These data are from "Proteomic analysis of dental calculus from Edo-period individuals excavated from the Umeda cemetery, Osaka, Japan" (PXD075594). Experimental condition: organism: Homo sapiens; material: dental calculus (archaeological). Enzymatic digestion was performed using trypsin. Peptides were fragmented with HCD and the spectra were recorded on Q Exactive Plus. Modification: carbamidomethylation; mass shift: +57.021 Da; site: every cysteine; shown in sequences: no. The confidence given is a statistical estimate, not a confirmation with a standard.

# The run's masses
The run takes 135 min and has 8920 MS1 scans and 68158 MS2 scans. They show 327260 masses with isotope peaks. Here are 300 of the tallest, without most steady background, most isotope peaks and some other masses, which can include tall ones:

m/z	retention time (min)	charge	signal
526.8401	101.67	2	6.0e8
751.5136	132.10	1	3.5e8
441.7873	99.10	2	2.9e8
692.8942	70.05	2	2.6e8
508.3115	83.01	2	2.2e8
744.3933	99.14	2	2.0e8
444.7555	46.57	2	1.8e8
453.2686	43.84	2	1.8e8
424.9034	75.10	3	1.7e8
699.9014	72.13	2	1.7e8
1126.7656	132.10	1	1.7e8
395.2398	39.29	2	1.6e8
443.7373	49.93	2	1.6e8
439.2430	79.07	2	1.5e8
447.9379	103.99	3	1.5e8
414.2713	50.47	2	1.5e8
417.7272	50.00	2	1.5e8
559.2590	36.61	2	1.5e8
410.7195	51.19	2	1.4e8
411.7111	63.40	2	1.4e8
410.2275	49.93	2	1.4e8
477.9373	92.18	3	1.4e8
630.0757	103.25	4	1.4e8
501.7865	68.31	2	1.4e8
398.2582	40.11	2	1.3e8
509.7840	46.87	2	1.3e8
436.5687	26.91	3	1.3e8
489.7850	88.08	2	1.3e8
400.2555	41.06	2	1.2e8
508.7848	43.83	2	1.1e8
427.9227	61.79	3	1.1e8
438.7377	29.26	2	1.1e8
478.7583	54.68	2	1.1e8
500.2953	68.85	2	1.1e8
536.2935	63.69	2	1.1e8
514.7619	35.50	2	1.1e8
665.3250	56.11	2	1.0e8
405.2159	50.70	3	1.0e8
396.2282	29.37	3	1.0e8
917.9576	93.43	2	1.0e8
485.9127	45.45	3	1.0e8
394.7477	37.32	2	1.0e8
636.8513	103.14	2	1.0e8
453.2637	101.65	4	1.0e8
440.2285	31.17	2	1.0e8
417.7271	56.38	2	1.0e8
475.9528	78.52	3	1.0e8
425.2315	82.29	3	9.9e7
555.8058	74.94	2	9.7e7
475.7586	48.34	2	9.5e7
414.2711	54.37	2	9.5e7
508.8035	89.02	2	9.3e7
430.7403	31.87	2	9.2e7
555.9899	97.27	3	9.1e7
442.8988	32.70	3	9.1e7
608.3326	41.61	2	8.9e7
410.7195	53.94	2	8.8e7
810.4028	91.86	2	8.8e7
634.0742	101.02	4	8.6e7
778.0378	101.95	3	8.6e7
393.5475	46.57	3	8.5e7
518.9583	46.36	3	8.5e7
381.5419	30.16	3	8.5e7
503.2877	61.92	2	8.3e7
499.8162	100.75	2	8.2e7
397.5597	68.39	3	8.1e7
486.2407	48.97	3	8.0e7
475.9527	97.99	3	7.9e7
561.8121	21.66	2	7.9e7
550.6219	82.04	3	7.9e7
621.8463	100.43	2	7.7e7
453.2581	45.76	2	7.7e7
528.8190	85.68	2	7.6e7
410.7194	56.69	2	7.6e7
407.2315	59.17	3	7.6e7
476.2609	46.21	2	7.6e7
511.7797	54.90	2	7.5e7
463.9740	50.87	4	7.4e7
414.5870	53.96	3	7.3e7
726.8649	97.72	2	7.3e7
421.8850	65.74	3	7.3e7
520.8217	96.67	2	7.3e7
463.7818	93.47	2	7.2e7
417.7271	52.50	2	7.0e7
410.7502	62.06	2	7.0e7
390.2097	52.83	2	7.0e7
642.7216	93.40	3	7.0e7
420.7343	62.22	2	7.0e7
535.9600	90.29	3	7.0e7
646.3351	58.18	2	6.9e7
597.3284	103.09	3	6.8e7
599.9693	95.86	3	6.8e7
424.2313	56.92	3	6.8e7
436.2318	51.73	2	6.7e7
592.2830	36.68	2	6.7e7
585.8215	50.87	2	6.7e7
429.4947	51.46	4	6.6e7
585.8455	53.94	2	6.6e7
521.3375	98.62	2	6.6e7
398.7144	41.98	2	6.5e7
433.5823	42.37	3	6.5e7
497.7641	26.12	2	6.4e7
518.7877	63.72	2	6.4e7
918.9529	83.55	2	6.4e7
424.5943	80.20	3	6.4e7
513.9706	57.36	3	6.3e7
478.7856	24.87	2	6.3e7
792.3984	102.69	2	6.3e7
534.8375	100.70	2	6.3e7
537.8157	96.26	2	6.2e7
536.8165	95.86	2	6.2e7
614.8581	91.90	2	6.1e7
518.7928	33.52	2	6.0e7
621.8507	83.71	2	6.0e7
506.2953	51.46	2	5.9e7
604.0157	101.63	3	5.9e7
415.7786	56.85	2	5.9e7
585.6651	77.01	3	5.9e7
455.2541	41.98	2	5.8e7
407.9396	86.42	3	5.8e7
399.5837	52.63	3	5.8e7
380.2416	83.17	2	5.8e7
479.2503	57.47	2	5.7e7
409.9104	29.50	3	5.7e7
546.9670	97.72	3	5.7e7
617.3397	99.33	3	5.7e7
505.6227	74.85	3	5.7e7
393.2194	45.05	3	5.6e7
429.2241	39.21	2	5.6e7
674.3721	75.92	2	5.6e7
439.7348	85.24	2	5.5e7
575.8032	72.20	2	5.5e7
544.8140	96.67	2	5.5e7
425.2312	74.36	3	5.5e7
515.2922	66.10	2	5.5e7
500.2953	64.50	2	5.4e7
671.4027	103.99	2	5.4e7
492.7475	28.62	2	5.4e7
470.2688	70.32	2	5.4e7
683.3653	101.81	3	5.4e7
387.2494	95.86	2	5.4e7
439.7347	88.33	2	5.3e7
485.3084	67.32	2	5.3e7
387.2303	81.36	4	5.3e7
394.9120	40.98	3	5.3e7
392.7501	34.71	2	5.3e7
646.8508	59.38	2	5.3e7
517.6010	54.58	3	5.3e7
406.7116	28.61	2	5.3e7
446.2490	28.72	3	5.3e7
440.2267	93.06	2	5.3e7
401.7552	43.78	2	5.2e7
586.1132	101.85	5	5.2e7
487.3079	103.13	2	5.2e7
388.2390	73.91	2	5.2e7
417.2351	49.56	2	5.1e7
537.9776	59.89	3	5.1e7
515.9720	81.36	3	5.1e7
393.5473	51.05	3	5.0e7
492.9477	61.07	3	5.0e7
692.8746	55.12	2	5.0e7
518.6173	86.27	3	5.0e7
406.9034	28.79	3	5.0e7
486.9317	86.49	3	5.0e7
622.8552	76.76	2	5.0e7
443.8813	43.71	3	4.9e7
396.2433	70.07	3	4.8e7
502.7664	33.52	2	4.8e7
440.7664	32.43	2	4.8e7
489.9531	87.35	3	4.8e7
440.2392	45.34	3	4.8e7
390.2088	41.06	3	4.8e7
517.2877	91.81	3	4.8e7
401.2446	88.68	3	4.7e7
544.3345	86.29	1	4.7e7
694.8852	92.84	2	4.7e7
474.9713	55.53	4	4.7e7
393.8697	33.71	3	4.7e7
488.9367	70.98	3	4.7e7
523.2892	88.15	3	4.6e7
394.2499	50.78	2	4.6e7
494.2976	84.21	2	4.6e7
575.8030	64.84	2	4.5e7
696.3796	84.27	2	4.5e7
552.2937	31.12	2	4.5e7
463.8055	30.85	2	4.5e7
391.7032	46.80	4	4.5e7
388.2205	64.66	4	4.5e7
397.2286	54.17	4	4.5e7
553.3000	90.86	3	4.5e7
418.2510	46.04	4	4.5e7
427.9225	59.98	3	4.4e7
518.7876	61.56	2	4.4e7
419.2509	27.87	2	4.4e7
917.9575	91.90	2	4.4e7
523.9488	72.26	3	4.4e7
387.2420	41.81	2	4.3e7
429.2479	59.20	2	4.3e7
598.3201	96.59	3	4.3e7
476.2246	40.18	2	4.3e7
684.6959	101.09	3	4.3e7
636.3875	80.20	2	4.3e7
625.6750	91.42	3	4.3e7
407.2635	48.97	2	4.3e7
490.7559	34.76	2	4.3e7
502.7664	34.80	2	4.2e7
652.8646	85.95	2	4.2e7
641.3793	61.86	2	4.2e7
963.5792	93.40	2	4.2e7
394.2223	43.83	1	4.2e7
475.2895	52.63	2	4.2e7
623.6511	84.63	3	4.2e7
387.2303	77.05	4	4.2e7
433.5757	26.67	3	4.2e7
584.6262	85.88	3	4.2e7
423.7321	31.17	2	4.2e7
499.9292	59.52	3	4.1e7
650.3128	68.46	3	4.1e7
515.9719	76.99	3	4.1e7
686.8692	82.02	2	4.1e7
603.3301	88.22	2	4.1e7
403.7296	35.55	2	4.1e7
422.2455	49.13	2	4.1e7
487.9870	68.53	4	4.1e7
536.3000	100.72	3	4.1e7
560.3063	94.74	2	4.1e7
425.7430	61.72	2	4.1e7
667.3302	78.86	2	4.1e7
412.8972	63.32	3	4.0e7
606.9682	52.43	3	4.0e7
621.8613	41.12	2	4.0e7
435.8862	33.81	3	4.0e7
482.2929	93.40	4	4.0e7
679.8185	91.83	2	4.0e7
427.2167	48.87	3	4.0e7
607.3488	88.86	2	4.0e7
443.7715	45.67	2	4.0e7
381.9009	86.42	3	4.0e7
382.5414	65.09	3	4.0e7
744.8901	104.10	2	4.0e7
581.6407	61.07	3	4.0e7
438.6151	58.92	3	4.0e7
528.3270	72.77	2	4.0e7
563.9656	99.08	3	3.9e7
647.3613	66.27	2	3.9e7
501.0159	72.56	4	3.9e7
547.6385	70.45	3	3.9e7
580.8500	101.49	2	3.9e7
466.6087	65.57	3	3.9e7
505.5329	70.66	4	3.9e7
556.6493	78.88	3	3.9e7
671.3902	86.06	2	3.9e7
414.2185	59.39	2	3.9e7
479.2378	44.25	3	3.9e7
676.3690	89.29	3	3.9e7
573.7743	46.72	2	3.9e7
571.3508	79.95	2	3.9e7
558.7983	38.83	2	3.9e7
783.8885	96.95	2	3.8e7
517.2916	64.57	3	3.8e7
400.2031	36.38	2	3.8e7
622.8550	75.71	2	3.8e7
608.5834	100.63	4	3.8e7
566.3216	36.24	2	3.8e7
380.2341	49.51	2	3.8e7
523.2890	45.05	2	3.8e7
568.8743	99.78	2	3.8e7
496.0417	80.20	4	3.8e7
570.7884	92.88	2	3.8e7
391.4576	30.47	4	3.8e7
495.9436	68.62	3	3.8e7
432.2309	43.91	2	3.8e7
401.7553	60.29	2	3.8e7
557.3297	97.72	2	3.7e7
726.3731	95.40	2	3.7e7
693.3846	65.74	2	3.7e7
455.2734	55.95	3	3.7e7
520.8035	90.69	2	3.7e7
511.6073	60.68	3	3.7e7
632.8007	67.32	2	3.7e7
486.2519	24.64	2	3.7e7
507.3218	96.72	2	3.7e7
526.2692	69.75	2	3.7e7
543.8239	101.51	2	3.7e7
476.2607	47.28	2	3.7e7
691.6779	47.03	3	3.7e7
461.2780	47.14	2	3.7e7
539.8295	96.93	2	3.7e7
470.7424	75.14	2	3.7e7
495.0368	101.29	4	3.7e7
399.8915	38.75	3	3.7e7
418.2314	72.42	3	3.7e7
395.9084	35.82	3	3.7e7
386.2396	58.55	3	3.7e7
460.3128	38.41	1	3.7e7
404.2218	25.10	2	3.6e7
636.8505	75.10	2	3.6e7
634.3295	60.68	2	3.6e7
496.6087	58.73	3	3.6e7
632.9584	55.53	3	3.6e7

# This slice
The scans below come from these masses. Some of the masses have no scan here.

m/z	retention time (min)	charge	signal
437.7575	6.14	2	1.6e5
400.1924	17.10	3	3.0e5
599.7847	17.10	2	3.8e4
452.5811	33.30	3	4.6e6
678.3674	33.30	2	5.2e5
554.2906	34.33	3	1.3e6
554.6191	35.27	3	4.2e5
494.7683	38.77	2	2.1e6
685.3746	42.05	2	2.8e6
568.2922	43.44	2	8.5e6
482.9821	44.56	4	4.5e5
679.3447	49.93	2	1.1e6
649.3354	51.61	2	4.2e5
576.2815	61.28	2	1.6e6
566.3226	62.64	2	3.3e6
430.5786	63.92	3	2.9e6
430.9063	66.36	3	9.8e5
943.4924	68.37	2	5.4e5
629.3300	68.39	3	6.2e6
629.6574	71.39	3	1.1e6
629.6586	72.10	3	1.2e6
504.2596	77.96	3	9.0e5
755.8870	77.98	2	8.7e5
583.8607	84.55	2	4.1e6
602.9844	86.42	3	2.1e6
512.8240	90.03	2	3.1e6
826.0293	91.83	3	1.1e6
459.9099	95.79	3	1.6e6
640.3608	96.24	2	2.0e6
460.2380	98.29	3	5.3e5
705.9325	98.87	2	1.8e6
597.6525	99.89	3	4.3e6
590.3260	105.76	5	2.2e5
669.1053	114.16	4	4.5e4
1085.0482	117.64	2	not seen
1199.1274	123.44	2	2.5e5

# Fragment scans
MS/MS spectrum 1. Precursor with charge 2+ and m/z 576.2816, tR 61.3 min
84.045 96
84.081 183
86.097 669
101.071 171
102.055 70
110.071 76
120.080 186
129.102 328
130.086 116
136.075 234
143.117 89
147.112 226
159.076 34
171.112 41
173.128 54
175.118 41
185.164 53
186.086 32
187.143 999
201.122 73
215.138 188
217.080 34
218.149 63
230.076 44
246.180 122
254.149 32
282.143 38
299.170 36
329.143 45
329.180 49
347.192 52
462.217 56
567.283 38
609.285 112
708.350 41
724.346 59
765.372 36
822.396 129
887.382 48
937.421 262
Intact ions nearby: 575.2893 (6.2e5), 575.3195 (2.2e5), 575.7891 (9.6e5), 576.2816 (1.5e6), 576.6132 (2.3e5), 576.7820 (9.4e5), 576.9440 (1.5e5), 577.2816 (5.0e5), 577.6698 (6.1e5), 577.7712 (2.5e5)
Assigned peaks: 84.081 is immonium K-NH3; 86.097 is immonium L/I; 120.080 is immonium F; 129.102 is y1-H2O; 130.086 is y1-NH3; 147.112 is y1; 187.143 is a2; 201.122 is y2-NH3; 215.138 is b2; 218.149 is y2; 230.076 is internal-DGG; 329.143 is internal-DGGV; 329.180 is y3-H2O; 347.192 is y3; 462.217 is y4; 609.285 is y5; 708.350 is y6; 765.372 is y7; 822.396 is y8; 937.421 is y9
Candidate: TLDGGVFDQ(deam)AK, probability 99%

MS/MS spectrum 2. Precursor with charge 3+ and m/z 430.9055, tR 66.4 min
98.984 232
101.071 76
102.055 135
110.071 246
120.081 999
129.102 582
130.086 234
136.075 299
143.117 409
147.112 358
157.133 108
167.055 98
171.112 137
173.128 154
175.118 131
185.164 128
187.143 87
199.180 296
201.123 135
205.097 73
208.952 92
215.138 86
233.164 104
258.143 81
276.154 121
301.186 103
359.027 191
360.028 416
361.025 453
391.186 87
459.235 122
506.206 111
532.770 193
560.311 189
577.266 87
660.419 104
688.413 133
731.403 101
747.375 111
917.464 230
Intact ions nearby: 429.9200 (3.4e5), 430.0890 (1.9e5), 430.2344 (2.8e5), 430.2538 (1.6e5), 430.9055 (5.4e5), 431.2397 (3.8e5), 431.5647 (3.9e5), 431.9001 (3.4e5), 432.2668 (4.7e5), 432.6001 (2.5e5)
Assigned peaks: 102.055 is immonium E; 120.081 is immonium F; 129.102 is y1-H2O; 130.086 is y1-NH3; 147.112 is y1; 199.180 is a2; 258.143 is y2-H2O; 276.154 is y2; 459.235 is y8^2+; 532.770 is y9^2+; 560.311 is b5; 731.403 is y6; 917.464 is y8
Candidate: ILFGEIERGQ(deam)K, probability 50%; or ILFGELERGQ(deam)K, probability 50%
The sequence fits with Ile and with Leu.

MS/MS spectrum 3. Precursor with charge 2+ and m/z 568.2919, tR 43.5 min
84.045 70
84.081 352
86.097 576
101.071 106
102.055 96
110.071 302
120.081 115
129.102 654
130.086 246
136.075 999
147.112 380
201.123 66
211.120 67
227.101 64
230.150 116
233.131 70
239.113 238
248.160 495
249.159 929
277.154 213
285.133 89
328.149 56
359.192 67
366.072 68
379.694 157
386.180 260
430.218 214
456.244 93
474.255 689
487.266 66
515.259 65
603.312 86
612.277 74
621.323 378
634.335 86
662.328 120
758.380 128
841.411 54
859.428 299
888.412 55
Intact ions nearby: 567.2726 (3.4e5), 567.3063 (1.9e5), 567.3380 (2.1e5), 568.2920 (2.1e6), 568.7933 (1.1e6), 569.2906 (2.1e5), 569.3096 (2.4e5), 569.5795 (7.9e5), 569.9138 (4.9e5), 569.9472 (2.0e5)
Assigned peaks: 84.045 is immonium E-H2O; 84.081 is immonium K-NH3; 86.097 is immonium L/I; 102.055 is immonium E; 110.071 is immonium H; 120.081 is immonium F; 129.102 is y1-H2O; 130.086 is y1-NH3; 136.075 is immonium Y; 147.112 is y1; 211.120 is internal-TH-CO; 227.101 is internal-PE; 230.150 is y2-H2O; 239.113 is internal-TH; 248.160 is y2; 249.159 is a2; 277.154 is b2; 285.133 is internal-HF; 328.149 is internal-PET; 359.192 is y3-H2O; 379.694 is y6^2+; 386.180 is internal-THF; 430.218 is y7^2+; 456.244 is y4-H2O; 474.255 is y4; 487.266 is a4; 515.259 is b4; 603.312 is y5-H2O; 621.323 is y5; 634.335 is a5; 662.328 is b5; 758.380 is y6; 841.411 is y7-H2O; 859.428 is y7
Candidate: YITHFPETK, probability 99%

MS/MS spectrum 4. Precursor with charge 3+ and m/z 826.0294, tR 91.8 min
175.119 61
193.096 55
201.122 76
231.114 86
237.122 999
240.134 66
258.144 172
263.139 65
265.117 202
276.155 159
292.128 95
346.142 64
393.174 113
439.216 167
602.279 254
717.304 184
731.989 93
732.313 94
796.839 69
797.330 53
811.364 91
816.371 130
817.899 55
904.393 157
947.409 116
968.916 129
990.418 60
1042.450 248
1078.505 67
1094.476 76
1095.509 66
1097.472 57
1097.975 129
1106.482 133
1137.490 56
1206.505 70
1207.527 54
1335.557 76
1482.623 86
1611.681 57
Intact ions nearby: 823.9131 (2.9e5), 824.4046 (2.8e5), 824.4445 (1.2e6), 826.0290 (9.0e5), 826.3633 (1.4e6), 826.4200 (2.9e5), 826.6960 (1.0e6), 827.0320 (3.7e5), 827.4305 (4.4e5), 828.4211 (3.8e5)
Assigned peaks: 231.114 is internal-MV; 237.122 is a2; 258.144 is y2-H2O; 265.117 is b2; 276.155 is y2; 292.128 is internal-YQ; 346.142 is internal-MVD; 393.174 is b3; 439.216 is y3; 602.279 is y4; 717.304 is y5; 811.364 is y13^2+; 816.371 is y6; 904.393 is y15^2+; 947.409 is y7; 968.916 is y16^2+; 1042.450 is y17^2+; 1094.476 is y8; 1097.472 is y18-H2O^2+; 1097.975 is y18-NH3^2+; 1106.482 is y18^2+
Candidate: TYQFEGEARDNAFMVDYYEK, probability 99%

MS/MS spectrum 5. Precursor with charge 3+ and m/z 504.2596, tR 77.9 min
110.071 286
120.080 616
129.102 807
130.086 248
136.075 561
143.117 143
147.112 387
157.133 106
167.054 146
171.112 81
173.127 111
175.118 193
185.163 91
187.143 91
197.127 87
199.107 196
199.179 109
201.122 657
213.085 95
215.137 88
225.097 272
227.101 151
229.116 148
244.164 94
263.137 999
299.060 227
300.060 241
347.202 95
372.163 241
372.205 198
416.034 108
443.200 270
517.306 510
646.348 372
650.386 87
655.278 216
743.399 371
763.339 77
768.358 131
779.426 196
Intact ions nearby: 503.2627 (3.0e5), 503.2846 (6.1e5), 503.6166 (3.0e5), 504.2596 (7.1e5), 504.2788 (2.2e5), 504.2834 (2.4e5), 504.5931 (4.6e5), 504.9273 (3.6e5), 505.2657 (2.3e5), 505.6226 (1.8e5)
Assigned peaks: 110.071 is immonium H; 120.080 is immonium F; 175.118 is y1; 225.097 is b2; 347.202 is y3; 372.163 is b3; 372.205 is y7^2+; 443.200 is b4; 517.306 is y5; 646.348 is y6; 655.278 is b6; 743.399 is y7; 768.358 is b7
Candidate: SHFAPDLPEGLATR, probability 99%

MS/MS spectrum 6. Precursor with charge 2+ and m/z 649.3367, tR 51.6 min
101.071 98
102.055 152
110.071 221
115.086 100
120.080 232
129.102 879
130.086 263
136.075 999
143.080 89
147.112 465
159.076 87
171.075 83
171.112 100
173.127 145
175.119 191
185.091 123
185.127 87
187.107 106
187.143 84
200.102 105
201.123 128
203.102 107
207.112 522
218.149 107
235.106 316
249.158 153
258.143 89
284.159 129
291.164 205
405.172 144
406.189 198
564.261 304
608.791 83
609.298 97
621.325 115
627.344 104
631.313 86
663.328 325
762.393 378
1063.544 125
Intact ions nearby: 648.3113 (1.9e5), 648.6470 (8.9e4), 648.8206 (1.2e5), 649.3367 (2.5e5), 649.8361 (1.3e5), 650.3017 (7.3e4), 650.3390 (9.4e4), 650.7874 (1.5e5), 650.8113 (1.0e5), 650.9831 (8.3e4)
Assigned peaks: 129.102 is y1-H2O; 130.086 is y1-NH3; 136.075 is immonium Y; 147.112 is y1; 159.076 is internal-GT; 207.112 is a2; 235.106 is b2; 258.143 is internal-VGT; 291.164 is y3; 405.172 is b4-H2O; 406.189 is y4; 564.261 is y6; 663.328 is y7; 762.393 is y8; 1063.544 is y11
Candidate: AYSTIVVGTDGSK, probability 99%

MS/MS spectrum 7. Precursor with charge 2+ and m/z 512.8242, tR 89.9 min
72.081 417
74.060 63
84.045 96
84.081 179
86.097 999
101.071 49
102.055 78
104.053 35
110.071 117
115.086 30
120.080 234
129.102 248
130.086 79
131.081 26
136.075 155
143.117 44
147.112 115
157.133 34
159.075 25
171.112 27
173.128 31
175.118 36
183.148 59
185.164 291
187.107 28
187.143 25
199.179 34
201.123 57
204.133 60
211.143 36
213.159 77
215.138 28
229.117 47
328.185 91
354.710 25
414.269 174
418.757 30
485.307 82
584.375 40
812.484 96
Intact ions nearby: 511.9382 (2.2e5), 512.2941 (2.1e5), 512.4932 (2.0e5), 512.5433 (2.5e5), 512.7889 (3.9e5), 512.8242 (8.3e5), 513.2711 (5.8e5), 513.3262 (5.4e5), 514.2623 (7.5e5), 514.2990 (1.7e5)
Assigned peaks: 72.081 is immonium V; 84.081 is immonium K-NH3; 86.097 is immonium L/I; 129.102 is y1-H2O; 130.086 is y1-NH3; 143.117 is internal-VA-CO; 147.112 is y1; 171.112 is internal-VA; 183.148 is internal-PI-CO; 185.164 is a2; 187.107 is y2-NH3; 201.123 is internal-ID-CO; 204.133 is y2; 211.143 is internal-PI; 213.159 is b2; 229.117 is internal-ID; 328.185 is b3; 414.269 is y4; 485.307 is y5; 584.375 is y6; 812.484 is y8
Candidate: VIDLVAPIGK, probability 99%

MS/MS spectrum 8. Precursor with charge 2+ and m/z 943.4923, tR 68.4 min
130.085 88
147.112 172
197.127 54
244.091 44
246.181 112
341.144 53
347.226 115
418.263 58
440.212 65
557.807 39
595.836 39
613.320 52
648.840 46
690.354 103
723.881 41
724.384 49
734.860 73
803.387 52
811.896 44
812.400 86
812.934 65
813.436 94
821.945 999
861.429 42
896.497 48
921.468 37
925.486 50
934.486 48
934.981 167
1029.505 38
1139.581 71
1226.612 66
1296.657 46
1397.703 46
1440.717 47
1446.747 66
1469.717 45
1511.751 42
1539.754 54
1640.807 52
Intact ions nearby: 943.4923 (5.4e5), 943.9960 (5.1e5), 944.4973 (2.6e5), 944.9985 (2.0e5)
Assigned peaks: 130.085 is y1-NH3; 147.112 is y1; 197.127 is internal-PV; 244.091 is b3; 246.181 is y2; 341.144 is b4; 347.226 is y3; 418.263 is y4; 440.212 is b5; 723.881 is y13^2+; 724.384 is y13^2+ M+1; 734.860 is b14^2+; 811.896 is b16-H2O^2+; 812.400 is b16-H2O^2+ M+1; 812.934 is y15-H2O^2+; 813.436 is y15-NH3^2+; 821.945 is y15^2+; 861.429 is b17-H2O^2+; 934.486 is parent-H2O^2+; 934.981 is parent-NH3^2+; 1139.581 is b11; 1226.612 is b12; 1446.747 is y13; 1511.751 is a15; 1539.754 is b15; 1640.807 is b16
Candidate: AGDPVGPIRFESNQATVK, probability 99%

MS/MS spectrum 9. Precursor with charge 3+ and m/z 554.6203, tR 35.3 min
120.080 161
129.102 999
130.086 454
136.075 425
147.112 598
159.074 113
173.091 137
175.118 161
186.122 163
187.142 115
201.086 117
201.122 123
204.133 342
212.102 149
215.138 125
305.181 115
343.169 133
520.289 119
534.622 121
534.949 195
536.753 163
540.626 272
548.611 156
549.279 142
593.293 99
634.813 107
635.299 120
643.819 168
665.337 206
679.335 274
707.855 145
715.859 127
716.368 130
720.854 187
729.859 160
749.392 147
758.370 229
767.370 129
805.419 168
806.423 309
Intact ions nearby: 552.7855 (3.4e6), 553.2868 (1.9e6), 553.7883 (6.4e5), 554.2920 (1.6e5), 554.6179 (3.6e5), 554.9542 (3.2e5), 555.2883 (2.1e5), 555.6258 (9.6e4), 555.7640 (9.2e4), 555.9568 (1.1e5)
Assigned peaks: 129.102 is y1-H2O; 130.086 is y1-NH3; 147.112 is y1; 186.122 is y2-H2O; 204.133 is y2; 305.181 is y3; 343.169 is b3; 536.753 is b9^2+; 548.611 is parent-H2O^3+; 593.293 is b10^2+; 634.813 is b11-H2O^2+; 635.299 is b11-NH3^2+; 643.819 is b11^2+; 679.335 is b12^2+; 720.854 is b13-H2O^2+; 729.859 is b13^2+; 758.370 is b14^2+
Candidate: RADESDRIQ(deam)ITATGK, probability 90%

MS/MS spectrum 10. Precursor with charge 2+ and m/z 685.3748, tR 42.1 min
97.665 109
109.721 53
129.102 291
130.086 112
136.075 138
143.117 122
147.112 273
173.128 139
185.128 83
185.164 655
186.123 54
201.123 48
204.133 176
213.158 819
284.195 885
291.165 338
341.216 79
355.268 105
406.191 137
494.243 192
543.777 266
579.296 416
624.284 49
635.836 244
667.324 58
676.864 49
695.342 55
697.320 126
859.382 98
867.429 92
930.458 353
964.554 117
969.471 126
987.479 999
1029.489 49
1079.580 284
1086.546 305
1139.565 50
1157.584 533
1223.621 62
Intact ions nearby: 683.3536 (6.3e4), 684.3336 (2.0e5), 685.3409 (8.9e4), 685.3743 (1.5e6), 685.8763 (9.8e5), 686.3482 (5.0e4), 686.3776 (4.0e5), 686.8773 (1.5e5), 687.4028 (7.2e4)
Assigned peaks: none
Candidate: none found

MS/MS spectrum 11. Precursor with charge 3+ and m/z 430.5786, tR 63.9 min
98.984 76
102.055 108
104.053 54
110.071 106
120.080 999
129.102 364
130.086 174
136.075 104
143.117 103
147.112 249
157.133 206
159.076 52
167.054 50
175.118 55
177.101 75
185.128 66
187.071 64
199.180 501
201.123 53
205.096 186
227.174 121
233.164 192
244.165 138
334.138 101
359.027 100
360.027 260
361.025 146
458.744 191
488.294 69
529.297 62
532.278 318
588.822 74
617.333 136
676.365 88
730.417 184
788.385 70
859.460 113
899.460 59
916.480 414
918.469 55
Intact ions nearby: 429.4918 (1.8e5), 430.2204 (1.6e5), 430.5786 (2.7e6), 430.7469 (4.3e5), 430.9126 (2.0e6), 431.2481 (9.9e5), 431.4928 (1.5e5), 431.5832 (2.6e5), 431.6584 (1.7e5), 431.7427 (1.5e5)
Assigned peaks: 102.055 is immonium E; 120.080 is immonium F; 129.102 is y1-H2O; 130.086 is y1-NH3; 147.112 is y1; 159.076 is internal-GE-CO; 177.101 is internal-FG-CO; 187.071 is internal-GE; 199.180 is a2; 205.096 is internal-FG; 227.174 is b2; 334.138 is internal-FGE; 458.744 is y8^2+; 488.294 is y4; 532.278 is y9^2+; 588.822 is y10^2+; 617.333 is y5; 730.417 is y6; 859.460 is y7; 899.460 is y8-NH3; 916.480 is y8
Candidate: ILFGEIERGQK, probability 50%; or ILFGELERGQK, probability 50%
The sequence fits with Ile and with Leu.

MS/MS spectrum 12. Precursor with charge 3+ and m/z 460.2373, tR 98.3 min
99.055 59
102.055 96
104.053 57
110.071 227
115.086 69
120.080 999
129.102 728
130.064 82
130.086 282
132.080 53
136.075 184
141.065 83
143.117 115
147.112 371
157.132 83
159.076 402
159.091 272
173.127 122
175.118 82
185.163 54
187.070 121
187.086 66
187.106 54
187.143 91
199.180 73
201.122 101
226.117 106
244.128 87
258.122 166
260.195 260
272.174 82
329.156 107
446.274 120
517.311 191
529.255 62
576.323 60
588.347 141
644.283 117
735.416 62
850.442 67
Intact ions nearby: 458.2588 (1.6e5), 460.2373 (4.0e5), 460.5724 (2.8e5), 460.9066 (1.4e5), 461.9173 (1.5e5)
Assigned peaks: 120.080 is immonium F; 129.102 is y1-H2O; 130.086 is y1-NH3; 147.112 is y1; 159.076 is a2; 159.091 is immonium W; 187.070 is b2; 244.128 is internal-N(deam)K; 258.122 is internal-AW; 260.195 is y2; 329.156 is internal-AAW; 446.274 is y3; 517.311 is y4; 529.255 is b5; 588.347 is y5; 644.283 is b6; 735.416 is y6; 850.442 is y7
Candidate: DAN(deam)KVDFAAWIK, probability 95%

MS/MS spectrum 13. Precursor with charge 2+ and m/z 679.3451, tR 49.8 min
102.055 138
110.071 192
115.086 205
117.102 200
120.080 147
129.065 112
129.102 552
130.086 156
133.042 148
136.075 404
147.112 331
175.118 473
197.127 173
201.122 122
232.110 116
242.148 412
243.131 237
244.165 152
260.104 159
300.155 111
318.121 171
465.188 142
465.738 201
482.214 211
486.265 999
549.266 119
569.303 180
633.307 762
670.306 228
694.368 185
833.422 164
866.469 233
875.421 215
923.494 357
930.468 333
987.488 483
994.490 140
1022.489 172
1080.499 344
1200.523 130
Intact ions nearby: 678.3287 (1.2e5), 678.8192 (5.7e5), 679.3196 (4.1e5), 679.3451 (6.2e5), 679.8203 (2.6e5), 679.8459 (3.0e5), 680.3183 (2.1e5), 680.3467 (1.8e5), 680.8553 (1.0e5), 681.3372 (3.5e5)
Assigned peaks: 102.055 is immonium E; 129.065 is b2; 129.102 is y1-H2O; 130.086 is y1-NH3; 147.112 is y1; 242.148 is b3; 300.155 is internal-LEG; 465.738 is y9^2+; 486.265 is y5; 569.303 is y6-CH4SO; 833.422 is y8; 866.469 is y9-CH4SO; 923.494 is y10-CH4SO; 930.468 is y9; 987.488 is y10
Candidate: GALEGPSIM(ox)PGGQK, probability 99%

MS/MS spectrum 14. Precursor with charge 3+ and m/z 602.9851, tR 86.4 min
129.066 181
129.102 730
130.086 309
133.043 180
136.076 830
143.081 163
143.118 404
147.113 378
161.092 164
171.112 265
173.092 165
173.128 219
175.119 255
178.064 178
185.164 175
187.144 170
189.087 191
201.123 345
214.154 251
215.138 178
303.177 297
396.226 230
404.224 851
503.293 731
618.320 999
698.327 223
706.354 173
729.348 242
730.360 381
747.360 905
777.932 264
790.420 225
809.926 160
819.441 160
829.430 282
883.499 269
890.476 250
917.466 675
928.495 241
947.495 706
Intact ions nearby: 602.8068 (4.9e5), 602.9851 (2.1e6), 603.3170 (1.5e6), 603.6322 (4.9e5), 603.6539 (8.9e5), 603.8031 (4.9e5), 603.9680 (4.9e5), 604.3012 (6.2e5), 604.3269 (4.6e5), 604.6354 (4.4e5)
Assigned peaks: 129.066 is internal-AG; 143.118 is internal-GL-CO; 161.092 is a2; 171.112 is internal-GL; 173.092 is internal-TA; 173.128 is internal-VT-CO; 175.119 is y1; 187.144 is internal-TL-CO; 189.087 is b2; 201.123 is internal-VT; 215.138 is internal-TL; 303.177 is y3; 404.224 is y4; 503.293 is y5; 618.320 is y6; 706.354 is b6; 729.348 is y7-H2O; 747.360 is y7; 777.932 is y15-CH4SO^2+; 809.926 is y15^2+; 819.441 is b7; 883.499 is b9-CH4SO; 890.476 is b8; 917.466 is y9; 947.495 is b9
Candidate: STTLRM(ox)LAGLEDVTAGR, probability 99%

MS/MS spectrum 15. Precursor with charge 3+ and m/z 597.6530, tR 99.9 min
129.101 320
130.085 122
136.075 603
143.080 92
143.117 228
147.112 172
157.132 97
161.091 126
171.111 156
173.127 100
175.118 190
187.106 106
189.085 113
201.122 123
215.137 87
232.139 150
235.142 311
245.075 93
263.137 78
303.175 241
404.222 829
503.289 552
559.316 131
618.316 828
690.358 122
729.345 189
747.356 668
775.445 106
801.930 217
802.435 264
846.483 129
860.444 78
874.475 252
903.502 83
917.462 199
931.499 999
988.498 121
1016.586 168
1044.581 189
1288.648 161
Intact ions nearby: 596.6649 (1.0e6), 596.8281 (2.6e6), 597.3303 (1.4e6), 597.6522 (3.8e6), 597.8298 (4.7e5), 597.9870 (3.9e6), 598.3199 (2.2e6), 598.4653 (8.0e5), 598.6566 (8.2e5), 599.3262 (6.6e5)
Compared with scan 14, the neutral mass is about 16.00 Da lighter. The peaks in common include scan 14's b2, y1, y3, y4, y5, y6, y7 and y9. Shifted by that mass, divided by the ion's charge: that scan's b6 to 690.358, b8 to 874.475, b9 to 931.499, y15^2+ to 801.930.
Assigned peaks: 143.117 is internal-GL-CO; 161.091 is a2; 171.111 is internal-GL; 173.127 is internal-VT-CO; 175.118 is y1; 189.085 is b2; 201.122 is internal-VT; 215.137 is internal-TL; 232.139 is y2; 245.075 is internal-ED; 303.175 is y3; 404.222 is y4; 503.289 is y5; 559.316 is b5; 618.316 is y6; 690.358 is b6; 729.345 is y7-H2O; 747.356 is y7; 801.930 is y15^2+; 802.435 is y15^2+ M+1; 846.483 is a8; 860.444 is y8; 874.475 is b8; 903.502 is a9; 917.462 is y9; 931.499 is b9; 988.498 is y10; 1016.586 is a10; 1044.581 is b10; 1288.648 is b12
Candidate: STTLRMLAGLEDVTAGR, probability 99%

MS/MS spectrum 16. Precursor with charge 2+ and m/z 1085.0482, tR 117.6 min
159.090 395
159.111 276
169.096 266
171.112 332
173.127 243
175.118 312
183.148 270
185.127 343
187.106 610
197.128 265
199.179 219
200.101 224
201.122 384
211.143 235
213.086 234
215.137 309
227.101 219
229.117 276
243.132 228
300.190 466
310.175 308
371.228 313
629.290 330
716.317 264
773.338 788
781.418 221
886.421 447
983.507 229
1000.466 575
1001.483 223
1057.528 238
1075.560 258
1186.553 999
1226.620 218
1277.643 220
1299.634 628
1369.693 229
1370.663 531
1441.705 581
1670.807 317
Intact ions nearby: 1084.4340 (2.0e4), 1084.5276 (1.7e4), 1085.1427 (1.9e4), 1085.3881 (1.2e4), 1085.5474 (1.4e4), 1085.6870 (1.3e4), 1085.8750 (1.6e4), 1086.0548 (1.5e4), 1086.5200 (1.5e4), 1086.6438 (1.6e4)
Assigned peaks: 159.090 is immonium W; 159.111 is a2; 169.096 is b2-H2O; 171.112 is internal-LG; 185.127 is internal-IA; 187.106 is b2; 200.101 is internal-AQ; 300.190 is b3; 310.175 is y2; 371.228 is b4; 629.290 is y5; 716.317 is y6; 773.338 is y7; 781.418 is b8-H2O; 886.421 is y8; 1000.466 is y9; 1186.553 is y10; 1299.634 is y11; 1370.663 is y12; 1441.705 is y13; 1670.807 is y15
Candidate: SVIAQTQAAIWNLGSGFN(deam)YK, probability 95%

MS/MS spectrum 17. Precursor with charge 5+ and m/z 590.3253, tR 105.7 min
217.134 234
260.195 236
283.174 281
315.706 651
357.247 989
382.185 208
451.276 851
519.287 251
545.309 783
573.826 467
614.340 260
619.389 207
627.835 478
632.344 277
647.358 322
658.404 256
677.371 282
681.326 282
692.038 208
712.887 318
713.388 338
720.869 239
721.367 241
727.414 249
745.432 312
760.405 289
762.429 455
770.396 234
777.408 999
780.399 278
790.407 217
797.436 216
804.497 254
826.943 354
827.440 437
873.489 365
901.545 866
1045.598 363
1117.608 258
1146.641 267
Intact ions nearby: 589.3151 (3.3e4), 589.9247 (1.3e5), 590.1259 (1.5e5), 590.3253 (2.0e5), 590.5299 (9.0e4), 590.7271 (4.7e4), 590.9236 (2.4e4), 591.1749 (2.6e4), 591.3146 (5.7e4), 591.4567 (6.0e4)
Assigned peaks: 283.174 is internal-PGK; 382.185 is internal-PFH; 545.309 is b4; 627.835 is b10^2+; 658.404 is b5; 677.371 is b11^2+; 712.887 is b12^2+; 713.388 is b12^2+ M+1; 727.414 is b6-H2O; 745.432 is b6; 777.408 is b13^2+; 826.943 is b14^2+; 827.440 is b14^2+ M+1; 873.489 is b7; 1117.608 is b9
Candidate: IQRFLSQPFHVAEVFTGSPGKYVALR, probability 90%

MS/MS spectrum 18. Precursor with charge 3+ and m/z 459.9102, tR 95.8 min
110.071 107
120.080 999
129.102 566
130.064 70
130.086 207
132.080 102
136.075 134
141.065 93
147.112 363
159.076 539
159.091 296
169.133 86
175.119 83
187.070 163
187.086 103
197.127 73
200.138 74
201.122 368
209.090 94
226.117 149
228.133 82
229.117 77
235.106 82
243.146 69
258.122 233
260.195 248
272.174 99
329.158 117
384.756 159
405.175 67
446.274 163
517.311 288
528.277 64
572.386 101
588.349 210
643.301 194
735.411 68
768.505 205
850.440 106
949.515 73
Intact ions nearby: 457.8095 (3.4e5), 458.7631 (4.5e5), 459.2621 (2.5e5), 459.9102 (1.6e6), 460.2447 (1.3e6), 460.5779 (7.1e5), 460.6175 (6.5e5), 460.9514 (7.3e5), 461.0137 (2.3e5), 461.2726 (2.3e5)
Against scan 12, the neutral mass is about 0.98 Da lighter. The peaks in common include scan 12's b2, y1, y2, y3, y4, y5, y6 and y7. Moved by the same mass: that scan's b5 to 528.277, b6 to 643.301.
Assigned peaks: 120.080 is immonium F; 129.102 is y1-H2O; 130.086 is y1-NH3; 147.112 is y1; 159.076 is a2; 159.091 is immonium W; 187.070 is b2; 243.146 is internal-NK; 258.122 is internal-AW; 260.195 is y2; 329.158 is internal-AAW; 405.175 is internal-DFAA; 446.274 is y3; 517.311 is y4; 528.277 is b5; 588.349 is y5; 643.301 is b6; 735.411 is y6; 850.440 is y7; 949.515 is y8
Candidate: DANKVDFAAWIK, probability 99%

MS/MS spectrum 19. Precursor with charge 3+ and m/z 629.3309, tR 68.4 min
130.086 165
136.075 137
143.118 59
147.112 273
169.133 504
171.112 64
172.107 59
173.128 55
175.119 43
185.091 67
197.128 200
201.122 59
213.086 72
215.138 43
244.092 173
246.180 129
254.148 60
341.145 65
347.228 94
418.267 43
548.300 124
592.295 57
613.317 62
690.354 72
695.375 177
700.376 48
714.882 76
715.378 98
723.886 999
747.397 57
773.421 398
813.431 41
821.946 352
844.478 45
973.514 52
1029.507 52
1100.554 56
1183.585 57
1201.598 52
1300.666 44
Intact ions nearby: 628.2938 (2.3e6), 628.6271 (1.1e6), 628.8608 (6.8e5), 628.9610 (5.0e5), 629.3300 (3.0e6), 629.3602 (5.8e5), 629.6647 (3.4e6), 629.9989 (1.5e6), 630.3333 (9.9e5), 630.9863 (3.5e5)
Same neutral mass as scan 8, at another charge and at about the same time. The peaks in common include scan 8's b3, b4, y1, y2, y3, y4, y13^2+ and y15^2+.
Assigned peaks: 130.086 is y1-NH3; 147.112 is y1; 169.133 is internal-PV-CO; 185.091 is internal-DP-CO; 197.128 is internal-PV; 201.122 is y4-NH3^2+; 213.086 is internal-DP; 244.092 is b3; 246.180 is y2; 254.148 is internal-PVG; 341.145 is b4; 347.228 is y3; 418.267 is y4; 548.300 is y15^3+; 695.375 is y12^2+; 714.882 is y13-H2O^2+; 715.378 is y13-NH3^2+; 723.886 is y13^2+; 747.397 is y7; 773.421 is y14^2+; 813.431 is y15-NH3^2+; 821.946 is y15^2+
Candidate: AGDPVGPIRFESNQATVK, probability 99%

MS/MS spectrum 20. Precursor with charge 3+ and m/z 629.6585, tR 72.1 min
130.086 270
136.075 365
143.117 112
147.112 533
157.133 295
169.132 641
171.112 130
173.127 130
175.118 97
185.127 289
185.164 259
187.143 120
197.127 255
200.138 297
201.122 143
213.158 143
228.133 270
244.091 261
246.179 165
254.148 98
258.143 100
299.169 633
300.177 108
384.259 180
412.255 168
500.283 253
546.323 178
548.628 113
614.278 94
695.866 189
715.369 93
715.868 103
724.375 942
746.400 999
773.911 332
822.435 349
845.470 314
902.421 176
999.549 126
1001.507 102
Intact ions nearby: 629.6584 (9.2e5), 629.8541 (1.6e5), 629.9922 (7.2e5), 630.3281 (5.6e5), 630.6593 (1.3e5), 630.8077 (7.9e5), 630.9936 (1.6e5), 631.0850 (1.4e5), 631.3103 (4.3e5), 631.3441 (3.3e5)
Against scan 19, this peptide measures about 0.98 Da heavier. The peaks in common include that scan's b3, y1 and y2. Shifted by that mass, divided by the ion's charge: that scan's y12^2+ to 695.866, y13^2+ to 724.375, y14^2+ to 773.911, y15^2+ to 822.435, y15^3+ to 548.628.
Assigned peaks: 130.086 is y1-NH3; 147.112 is y1; 201.122 is y4-NH3^2+; 244.091 is b3; 246.179 is y2; 254.148 is internal-PVG; 546.323 is y5; 548.628 is y15^3+; 695.866 is y12^2+; 715.369 is y13-H2O^2+; 715.868 is y13-NH3^2+; 724.375 is y13^2+; 773.911 is y14^2+; 822.435 is y15^2+
Candidate: AGDPVGPIRFESN(deam)QATVK, probability 80%; or AGDPVGPIRFESNQ(deam)ATVK, probability 5%
The peaks do not settle the modification site.

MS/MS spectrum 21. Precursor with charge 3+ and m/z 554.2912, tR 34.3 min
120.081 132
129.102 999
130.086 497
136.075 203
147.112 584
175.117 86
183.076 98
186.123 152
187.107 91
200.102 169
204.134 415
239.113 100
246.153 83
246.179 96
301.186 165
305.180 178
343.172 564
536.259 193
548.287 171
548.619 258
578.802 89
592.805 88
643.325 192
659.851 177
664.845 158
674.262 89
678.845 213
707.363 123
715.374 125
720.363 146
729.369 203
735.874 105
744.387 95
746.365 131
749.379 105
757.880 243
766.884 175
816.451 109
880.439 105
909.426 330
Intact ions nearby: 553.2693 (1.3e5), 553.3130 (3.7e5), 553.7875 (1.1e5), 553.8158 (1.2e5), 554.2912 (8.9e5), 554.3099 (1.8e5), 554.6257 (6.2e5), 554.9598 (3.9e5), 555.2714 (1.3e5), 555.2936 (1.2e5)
Against scan 9, the neutral mass is about 0.99 Da lighter. The peaks in common include scan 9's b3, y1, y2 and y3. Shifted by that mass, divided by the ion's charge: that scan's b9^2+ to 536.259, b10^2+ to 592.805, b11^2+ to 643.325, b12^2+ to 678.845, b13^2+ to 729.369.
Assigned peaks: 129.102 is y1-H2O; 130.086 is y1-NH3; 147.112 is y1; 186.123 is y2-H2O; 187.107 is y2-NH3; 204.134 is y2; 305.180 is y3; 343.172 is b3; 536.259 is b9^2+; 548.287 is parent-H2O^3+; 548.619 is parent-NH3^3+; 592.805 is b10^2+; 643.325 is b11^2+; 659.851 is y12^2+; 678.845 is b12^2+; 720.363 is b13-H2O^2+; 729.369 is b13^2+; 757.880 is b14^2+
Candidate: RADESDRIQITATGK, probability 99%

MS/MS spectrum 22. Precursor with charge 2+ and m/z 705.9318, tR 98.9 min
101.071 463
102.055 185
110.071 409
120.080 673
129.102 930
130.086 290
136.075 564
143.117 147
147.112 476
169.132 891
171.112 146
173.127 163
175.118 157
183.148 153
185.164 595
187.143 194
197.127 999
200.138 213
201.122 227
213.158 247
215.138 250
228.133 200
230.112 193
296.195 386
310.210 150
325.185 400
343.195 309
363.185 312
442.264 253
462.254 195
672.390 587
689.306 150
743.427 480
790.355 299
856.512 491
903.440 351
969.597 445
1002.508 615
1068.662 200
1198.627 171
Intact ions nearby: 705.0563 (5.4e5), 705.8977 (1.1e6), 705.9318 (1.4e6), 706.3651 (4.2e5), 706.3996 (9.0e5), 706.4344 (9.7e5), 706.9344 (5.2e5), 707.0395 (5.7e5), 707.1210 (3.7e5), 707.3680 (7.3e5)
Assigned peaks: 101.071 is immonium Q; 102.055 is immonium E; 129.102 is y1-H2O; 130.086 is y1-NH3; 147.112 is y1; 185.164 is internal-VI-CO; 187.143 is a2; 197.127 is b2-H2O; 200.138 is internal-QV-CO; 213.158 is internal-VI; 215.138 is b2; 228.133 is internal-QV; 230.112 is internal-TQ; 310.210 is internal-PIV; 325.185 is b3-H2O; 343.195 is b3; 363.185 is y3; 442.264 is b4; 462.254 is y4; 672.390 is y6; 743.427 is y7; 856.512 is y8; 969.597 is y9; 1068.662 is y10
Candidate: LTQVILAPIVSEK, probability 99%

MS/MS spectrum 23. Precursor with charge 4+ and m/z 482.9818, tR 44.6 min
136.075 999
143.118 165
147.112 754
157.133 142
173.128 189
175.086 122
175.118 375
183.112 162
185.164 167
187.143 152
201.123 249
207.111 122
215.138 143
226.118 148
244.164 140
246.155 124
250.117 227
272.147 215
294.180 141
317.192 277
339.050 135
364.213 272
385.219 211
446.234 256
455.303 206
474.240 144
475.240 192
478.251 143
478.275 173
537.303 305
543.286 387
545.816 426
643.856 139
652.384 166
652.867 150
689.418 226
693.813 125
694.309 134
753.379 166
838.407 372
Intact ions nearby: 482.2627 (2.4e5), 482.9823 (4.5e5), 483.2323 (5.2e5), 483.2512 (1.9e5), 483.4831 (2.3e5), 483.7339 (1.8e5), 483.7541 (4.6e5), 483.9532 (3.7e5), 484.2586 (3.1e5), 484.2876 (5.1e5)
Assigned peaks: 136.075 is immonium Y; 175.118 is y1; 246.155 is y2; 272.147 is y5^2+; 317.192 is y3; 446.234 is y4; 543.286 is y5; 693.813 is b12^2+; 694.309 is b12^2+ M+1
Candidate: YGFHGTSM(ox)RYVAPEAAR, probability 90%

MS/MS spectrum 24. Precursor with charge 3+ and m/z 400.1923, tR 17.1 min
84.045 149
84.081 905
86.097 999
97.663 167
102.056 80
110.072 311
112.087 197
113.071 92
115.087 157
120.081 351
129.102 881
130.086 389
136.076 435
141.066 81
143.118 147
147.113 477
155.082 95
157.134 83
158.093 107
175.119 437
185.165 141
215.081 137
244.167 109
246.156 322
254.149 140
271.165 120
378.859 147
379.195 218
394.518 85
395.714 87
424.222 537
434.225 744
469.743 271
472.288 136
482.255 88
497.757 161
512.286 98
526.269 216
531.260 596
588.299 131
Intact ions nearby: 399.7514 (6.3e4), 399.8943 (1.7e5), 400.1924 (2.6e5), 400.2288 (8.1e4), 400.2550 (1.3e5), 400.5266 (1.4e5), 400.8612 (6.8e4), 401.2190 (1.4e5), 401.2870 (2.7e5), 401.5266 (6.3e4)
Assigned peaks: 84.045 is immonium E-H2O; 102.056 is immonium E; 112.087 is immonium R-NH3; 120.081 is immonium F; 141.066 is b2-CH4SO; 158.093 is y1-NH3; 175.119 is y1; 246.156 is y2; 378.859 is parent-CH4SO^3+; 394.518 is parent-NH3^3+; 395.714 is y7^2+; 424.222 is y8^2+; 497.757 is y9^2+; 526.269 is y10^2+
Candidate: M(ox)GFGSTRAEAR, probability 99%

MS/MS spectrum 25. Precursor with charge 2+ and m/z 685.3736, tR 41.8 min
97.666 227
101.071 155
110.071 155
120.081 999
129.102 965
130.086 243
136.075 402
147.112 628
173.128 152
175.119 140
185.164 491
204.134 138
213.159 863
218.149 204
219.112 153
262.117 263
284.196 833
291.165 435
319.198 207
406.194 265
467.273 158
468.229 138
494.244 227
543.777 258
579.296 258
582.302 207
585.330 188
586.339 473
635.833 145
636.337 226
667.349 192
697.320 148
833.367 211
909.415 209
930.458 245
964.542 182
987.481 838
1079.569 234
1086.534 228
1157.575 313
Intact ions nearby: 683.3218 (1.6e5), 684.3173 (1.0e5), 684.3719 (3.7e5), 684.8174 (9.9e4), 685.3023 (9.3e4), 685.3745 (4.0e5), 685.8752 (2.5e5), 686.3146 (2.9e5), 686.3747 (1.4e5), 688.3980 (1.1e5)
Assigned peaks: none
Candidate: no peptide assigned

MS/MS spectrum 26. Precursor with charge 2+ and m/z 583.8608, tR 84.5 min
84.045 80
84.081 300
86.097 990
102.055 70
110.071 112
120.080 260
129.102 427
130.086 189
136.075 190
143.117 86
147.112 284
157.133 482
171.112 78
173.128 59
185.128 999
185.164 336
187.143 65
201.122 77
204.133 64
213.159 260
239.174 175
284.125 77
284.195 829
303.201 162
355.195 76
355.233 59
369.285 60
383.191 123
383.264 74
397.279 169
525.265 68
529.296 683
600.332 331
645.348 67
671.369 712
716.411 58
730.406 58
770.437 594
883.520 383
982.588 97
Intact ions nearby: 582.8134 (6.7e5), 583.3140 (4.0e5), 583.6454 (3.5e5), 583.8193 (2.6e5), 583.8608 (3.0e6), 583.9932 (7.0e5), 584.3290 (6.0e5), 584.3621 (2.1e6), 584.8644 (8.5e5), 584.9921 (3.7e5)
Assigned peaks: 84.045 is immonium E-H2O; 84.081 is immonium K-NH3; 86.097 is immonium L/I; 102.055 is immonium E; 129.102 is y1-H2O; 130.086 is y1-NH3; 143.117 is internal-VA-CO; 147.112 is y1; 157.133 is a2; 171.112 is internal-VA; 185.128 is b2; 185.164 is internal-LV-CO; 213.159 is internal-LV; 284.125 is internal-PEG; 284.195 is b3; 303.201 is y3; 355.233 is internal-LVAA; 369.285 is a4; 383.191 is internal-PEGV; 383.264 is internal-VLVA; 397.279 is b4; 529.296 is y5; 600.332 is y6; 671.369 is y7; 770.437 is y8; 883.520 is y9; 982.588 is y10
Candidate: ALVLVAAPEGVK, probability 99%

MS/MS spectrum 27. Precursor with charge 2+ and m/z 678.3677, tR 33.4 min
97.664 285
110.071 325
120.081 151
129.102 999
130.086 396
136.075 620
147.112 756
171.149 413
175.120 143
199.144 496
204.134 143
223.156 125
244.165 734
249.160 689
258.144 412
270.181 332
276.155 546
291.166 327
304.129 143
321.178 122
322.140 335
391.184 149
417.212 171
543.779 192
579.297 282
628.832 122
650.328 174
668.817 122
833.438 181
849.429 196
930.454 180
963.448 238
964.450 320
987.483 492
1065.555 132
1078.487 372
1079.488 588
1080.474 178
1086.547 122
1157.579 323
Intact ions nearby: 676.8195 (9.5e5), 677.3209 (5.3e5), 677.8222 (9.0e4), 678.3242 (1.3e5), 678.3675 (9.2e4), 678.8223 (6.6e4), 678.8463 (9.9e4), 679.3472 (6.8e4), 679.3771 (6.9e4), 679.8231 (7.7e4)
Assigned peaks: 129.102 is y1-H2O; 130.086 is y1-NH3; 147.112 is y1; 171.149 is a2; 199.144 is b2; 204.134 is y2; 270.181 is b3; 291.166 is y3; 417.212 is y8^2+; 543.779 is y11^2+; 579.297 is y12^2+; 628.832 is y13^2+; 930.454 is y9; 987.483 is y10; 1065.555 is b11; 1086.547 is y11; 1157.579 is y12
Candidate: VVAVGPGRVDDSGK, probability 99%

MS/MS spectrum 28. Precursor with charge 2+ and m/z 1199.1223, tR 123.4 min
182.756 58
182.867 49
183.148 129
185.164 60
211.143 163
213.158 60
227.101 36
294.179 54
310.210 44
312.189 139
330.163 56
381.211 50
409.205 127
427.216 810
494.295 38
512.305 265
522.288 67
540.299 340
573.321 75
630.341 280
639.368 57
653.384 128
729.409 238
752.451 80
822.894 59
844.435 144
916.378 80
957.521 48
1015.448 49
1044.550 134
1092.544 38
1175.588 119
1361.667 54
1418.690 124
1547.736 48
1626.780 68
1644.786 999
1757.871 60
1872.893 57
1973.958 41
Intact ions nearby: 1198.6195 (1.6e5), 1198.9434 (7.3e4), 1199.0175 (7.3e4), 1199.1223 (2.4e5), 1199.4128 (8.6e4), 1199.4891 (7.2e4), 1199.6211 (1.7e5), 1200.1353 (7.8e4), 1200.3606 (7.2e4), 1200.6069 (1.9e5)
Assigned peaks: 183.148 is internal-PL-CO; 185.164 is a2; 211.143 is internal-PL; 213.158 is b2; 227.101 is internal-PE; 294.179 is internal-PLT-H2O; 310.210 is b3; 312.189 is internal-PLT; 330.163 is internal-LTD; 427.216 is internal-PLTD; 540.299 is internal-PLTDI; 573.321 is y5; 630.341 is y6; 639.368 is b6; 729.409 is y7; 752.451 is b7; 822.894 is y15^2+; 844.435 is y8; 957.521 is y9; 1044.550 is y10; 1092.544 is y20^2+; 1175.588 is y11; 1361.667 is y12; 1418.690 is y13; 1547.736 is y14; 1626.780 is y15-H2O; 1644.786 is y15; 1757.871 is y16; 1872.893 is y17; 1973.958 is y18
Candidate: IVPLTDIPEGWMSLDVGPETVK with an M+1 precursor, probability 99%

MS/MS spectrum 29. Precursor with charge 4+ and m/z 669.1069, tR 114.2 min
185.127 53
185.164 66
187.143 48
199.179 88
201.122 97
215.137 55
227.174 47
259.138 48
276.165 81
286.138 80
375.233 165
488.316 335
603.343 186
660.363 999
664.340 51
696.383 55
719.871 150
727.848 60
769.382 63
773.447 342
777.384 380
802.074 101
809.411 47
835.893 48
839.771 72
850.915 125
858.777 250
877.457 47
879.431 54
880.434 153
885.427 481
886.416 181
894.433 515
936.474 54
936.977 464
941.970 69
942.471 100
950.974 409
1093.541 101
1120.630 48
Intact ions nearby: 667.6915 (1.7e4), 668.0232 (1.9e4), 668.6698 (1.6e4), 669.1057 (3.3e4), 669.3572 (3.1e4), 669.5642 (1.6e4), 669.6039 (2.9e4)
Assigned peaks: 199.179 is internal-LL-CO; 201.122 is internal-SL; 227.174 is internal-LL; 259.138 is y2-NH3; 276.165 is y2; 286.138 is internal-LGD; 375.233 is y3; 488.316 is y4; 603.343 is y5; 660.363 is y6; 719.871 is b13^2+; 773.447 is y7; 777.384 is b14^2+; 802.074 is y21^3+; 839.771 is y22^3+; 850.915 is b15^2+; 858.777 is y23^3+; 885.427 is b16-H2O^2+; 894.433 is b16^2+; 941.970 is b17-H2O^2+; 942.471 is b17-NH3^2+; 950.974 is b17^2+; 1093.541 is b20^2+; 1120.630 is y10
Candidate: VGIVFRGSSTRYDDFSLLGDLVTR, probability 99%

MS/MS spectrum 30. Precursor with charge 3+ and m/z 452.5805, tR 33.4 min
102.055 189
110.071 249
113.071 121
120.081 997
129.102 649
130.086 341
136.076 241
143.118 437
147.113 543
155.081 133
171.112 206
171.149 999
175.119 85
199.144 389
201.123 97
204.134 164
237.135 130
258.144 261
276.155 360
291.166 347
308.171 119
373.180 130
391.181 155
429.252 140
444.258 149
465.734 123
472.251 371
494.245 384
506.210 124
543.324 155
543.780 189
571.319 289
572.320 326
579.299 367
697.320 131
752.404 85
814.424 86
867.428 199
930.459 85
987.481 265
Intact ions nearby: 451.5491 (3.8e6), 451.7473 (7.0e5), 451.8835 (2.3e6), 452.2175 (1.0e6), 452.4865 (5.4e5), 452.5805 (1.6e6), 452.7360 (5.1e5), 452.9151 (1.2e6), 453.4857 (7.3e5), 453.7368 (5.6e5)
Same neutral mass as scan 27, in a different charge state and at about the same time. Recurring here: scan 27's b2, y1, y2, y3, y9, y10, y11^2+ and y12^2+.
Assigned peaks: 129.102 is y1-H2O; 130.086 is y1-NH3; 147.113 is y1; 171.149 is a2; 199.144 is b2; 204.134 is y2; 291.166 is y3; 465.734 is y9^2+; 494.245 is y10^2+; 543.780 is y11^2+; 579.299 is y12^2+; 930.459 is y9; 987.481 is y10
Candidate: VVAVGPGRVDDSGK, probability 99%

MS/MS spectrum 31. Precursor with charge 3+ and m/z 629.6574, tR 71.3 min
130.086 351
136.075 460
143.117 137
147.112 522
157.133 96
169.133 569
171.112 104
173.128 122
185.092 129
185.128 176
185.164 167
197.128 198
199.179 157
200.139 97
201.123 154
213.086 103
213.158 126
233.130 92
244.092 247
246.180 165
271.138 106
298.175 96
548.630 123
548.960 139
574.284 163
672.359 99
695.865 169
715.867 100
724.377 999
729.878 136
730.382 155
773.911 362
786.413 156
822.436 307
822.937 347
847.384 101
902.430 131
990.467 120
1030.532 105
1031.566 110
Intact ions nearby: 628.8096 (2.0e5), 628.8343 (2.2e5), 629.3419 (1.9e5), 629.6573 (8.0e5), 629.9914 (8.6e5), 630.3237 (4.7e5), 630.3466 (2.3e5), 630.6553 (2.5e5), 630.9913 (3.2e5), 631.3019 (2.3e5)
Assigned peaks: 130.086 is y1-NH3; 147.112 is y1; 169.133 is internal-PV-CO; 185.092 is internal-DP-CO; 197.128 is internal-PV; 201.123 is y4-NH3^2+; 213.086 is internal-DP; 244.092 is b3; 246.180 is y2; 548.630 is y15^3+; 548.960 is y15^3+ M+1; 695.865 is y12^2+; 715.867 is y13-NH3^2+; 724.377 is y13^2+; 730.382 is internal-PIRFES; 773.911 is y14^2+; 822.436 is y15^2+; 822.937 is y15^2+ M+1
Candidate: AGDPVGPIRFESN(deam)QATVK, probability 45%; or AGDPVGPIRFESNQ(deam)ATVK, probability 35%
The peaks do not settle the modification site.

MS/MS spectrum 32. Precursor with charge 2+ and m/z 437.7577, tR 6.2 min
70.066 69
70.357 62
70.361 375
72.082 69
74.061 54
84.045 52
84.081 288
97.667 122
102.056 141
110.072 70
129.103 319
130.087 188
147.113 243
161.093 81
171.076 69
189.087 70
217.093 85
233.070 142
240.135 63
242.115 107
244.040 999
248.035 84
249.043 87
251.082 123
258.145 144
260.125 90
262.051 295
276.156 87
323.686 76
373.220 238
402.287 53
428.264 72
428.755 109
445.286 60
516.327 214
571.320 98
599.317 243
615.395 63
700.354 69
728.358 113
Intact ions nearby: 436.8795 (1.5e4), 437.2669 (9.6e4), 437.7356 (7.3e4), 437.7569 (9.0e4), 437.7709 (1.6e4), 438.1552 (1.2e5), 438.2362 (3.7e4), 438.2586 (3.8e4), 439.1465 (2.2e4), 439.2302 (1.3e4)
Assigned peaks: 72.082 is immonium V; 74.061 is a1; 84.081 is immonium K-NH3; 129.103 is y1-H2O; 130.087 is y1-NH3; 147.113 is y1; 161.093 is a2; 171.076 is b2-H2O; 189.087 is b2; 240.135 is internal-SAV-H2O; 242.115 is b3-H2O; 258.145 is internal-SAV; 260.125 is b3; 428.264 is y4-NH3; 428.755 is parent-H2O^2+; 445.286 is y4; 516.327 is y5; 615.395 is y6
Candidate: TSAVAAARK, probability 90%

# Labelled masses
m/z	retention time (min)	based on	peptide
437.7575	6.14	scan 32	TSAVAAARK
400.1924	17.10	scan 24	M(ox)GFGSTRAEAR
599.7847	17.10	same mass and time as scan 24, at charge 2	M(ox)GFGSTRAEAR
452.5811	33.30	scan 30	VVAVGPGRVDDSGK
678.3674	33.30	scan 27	VVAVGPGRVDDSGK
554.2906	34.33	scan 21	RADESDRIQITATGK
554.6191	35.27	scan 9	RADESDRIQ(deam)ITATGK
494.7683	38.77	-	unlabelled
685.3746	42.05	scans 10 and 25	unlabelled
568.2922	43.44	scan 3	YITHFPETK
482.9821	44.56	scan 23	YGFHGTSM(ox)RYVAPEAAR
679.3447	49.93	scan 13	GALEGPSIM(ox)PGGQK
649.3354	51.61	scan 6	AYSTIVVGTDGSK
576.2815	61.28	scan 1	TLDGGVFDQ(deam)AK
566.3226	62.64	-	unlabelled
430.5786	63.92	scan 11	ILFGEIERGQK (I or L uncertain)
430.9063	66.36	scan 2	ILFGEIERGQ(deam)K (I or L uncertain)
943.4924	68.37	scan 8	AGDPVGPIRFESNQATVK
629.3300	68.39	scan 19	AGDPVGPIRFESNQATVK
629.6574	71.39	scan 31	AGDPVGPIRFESN(deam)QATVK (site uncertain)
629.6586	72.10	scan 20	AGDPVGPIRFESN(deam)QATVK (site uncertain)
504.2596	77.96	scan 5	SHFAPDLPEGLATR
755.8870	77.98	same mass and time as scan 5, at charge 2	SHFAPDLPEGLATR
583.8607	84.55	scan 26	ALVLVAAPEGVK
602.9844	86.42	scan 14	STTLRM(ox)LAGLEDVTAGR
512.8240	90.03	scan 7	VIDLVAPIGK
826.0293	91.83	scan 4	TYQFEGEARDNAFMVDYYEK
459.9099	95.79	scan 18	DANKVDFAAWIK
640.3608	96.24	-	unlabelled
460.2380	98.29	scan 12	DAN(deam)KVDFAAWIK
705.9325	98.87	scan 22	LTQVILAPIVSEK
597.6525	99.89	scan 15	STTLRMLAGLEDVTAGR
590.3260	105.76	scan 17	IQRFLSQPFHVAEVFTGSPGKYVALR
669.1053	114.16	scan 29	VGIVFRGSSTRYDDFSLLGDLVTR
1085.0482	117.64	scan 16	SVIAQTQAAIWNLGSGFN(deam)YK
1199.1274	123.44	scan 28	IVPLTDIPEGWMSLDVGPETVK with an M+1 precursor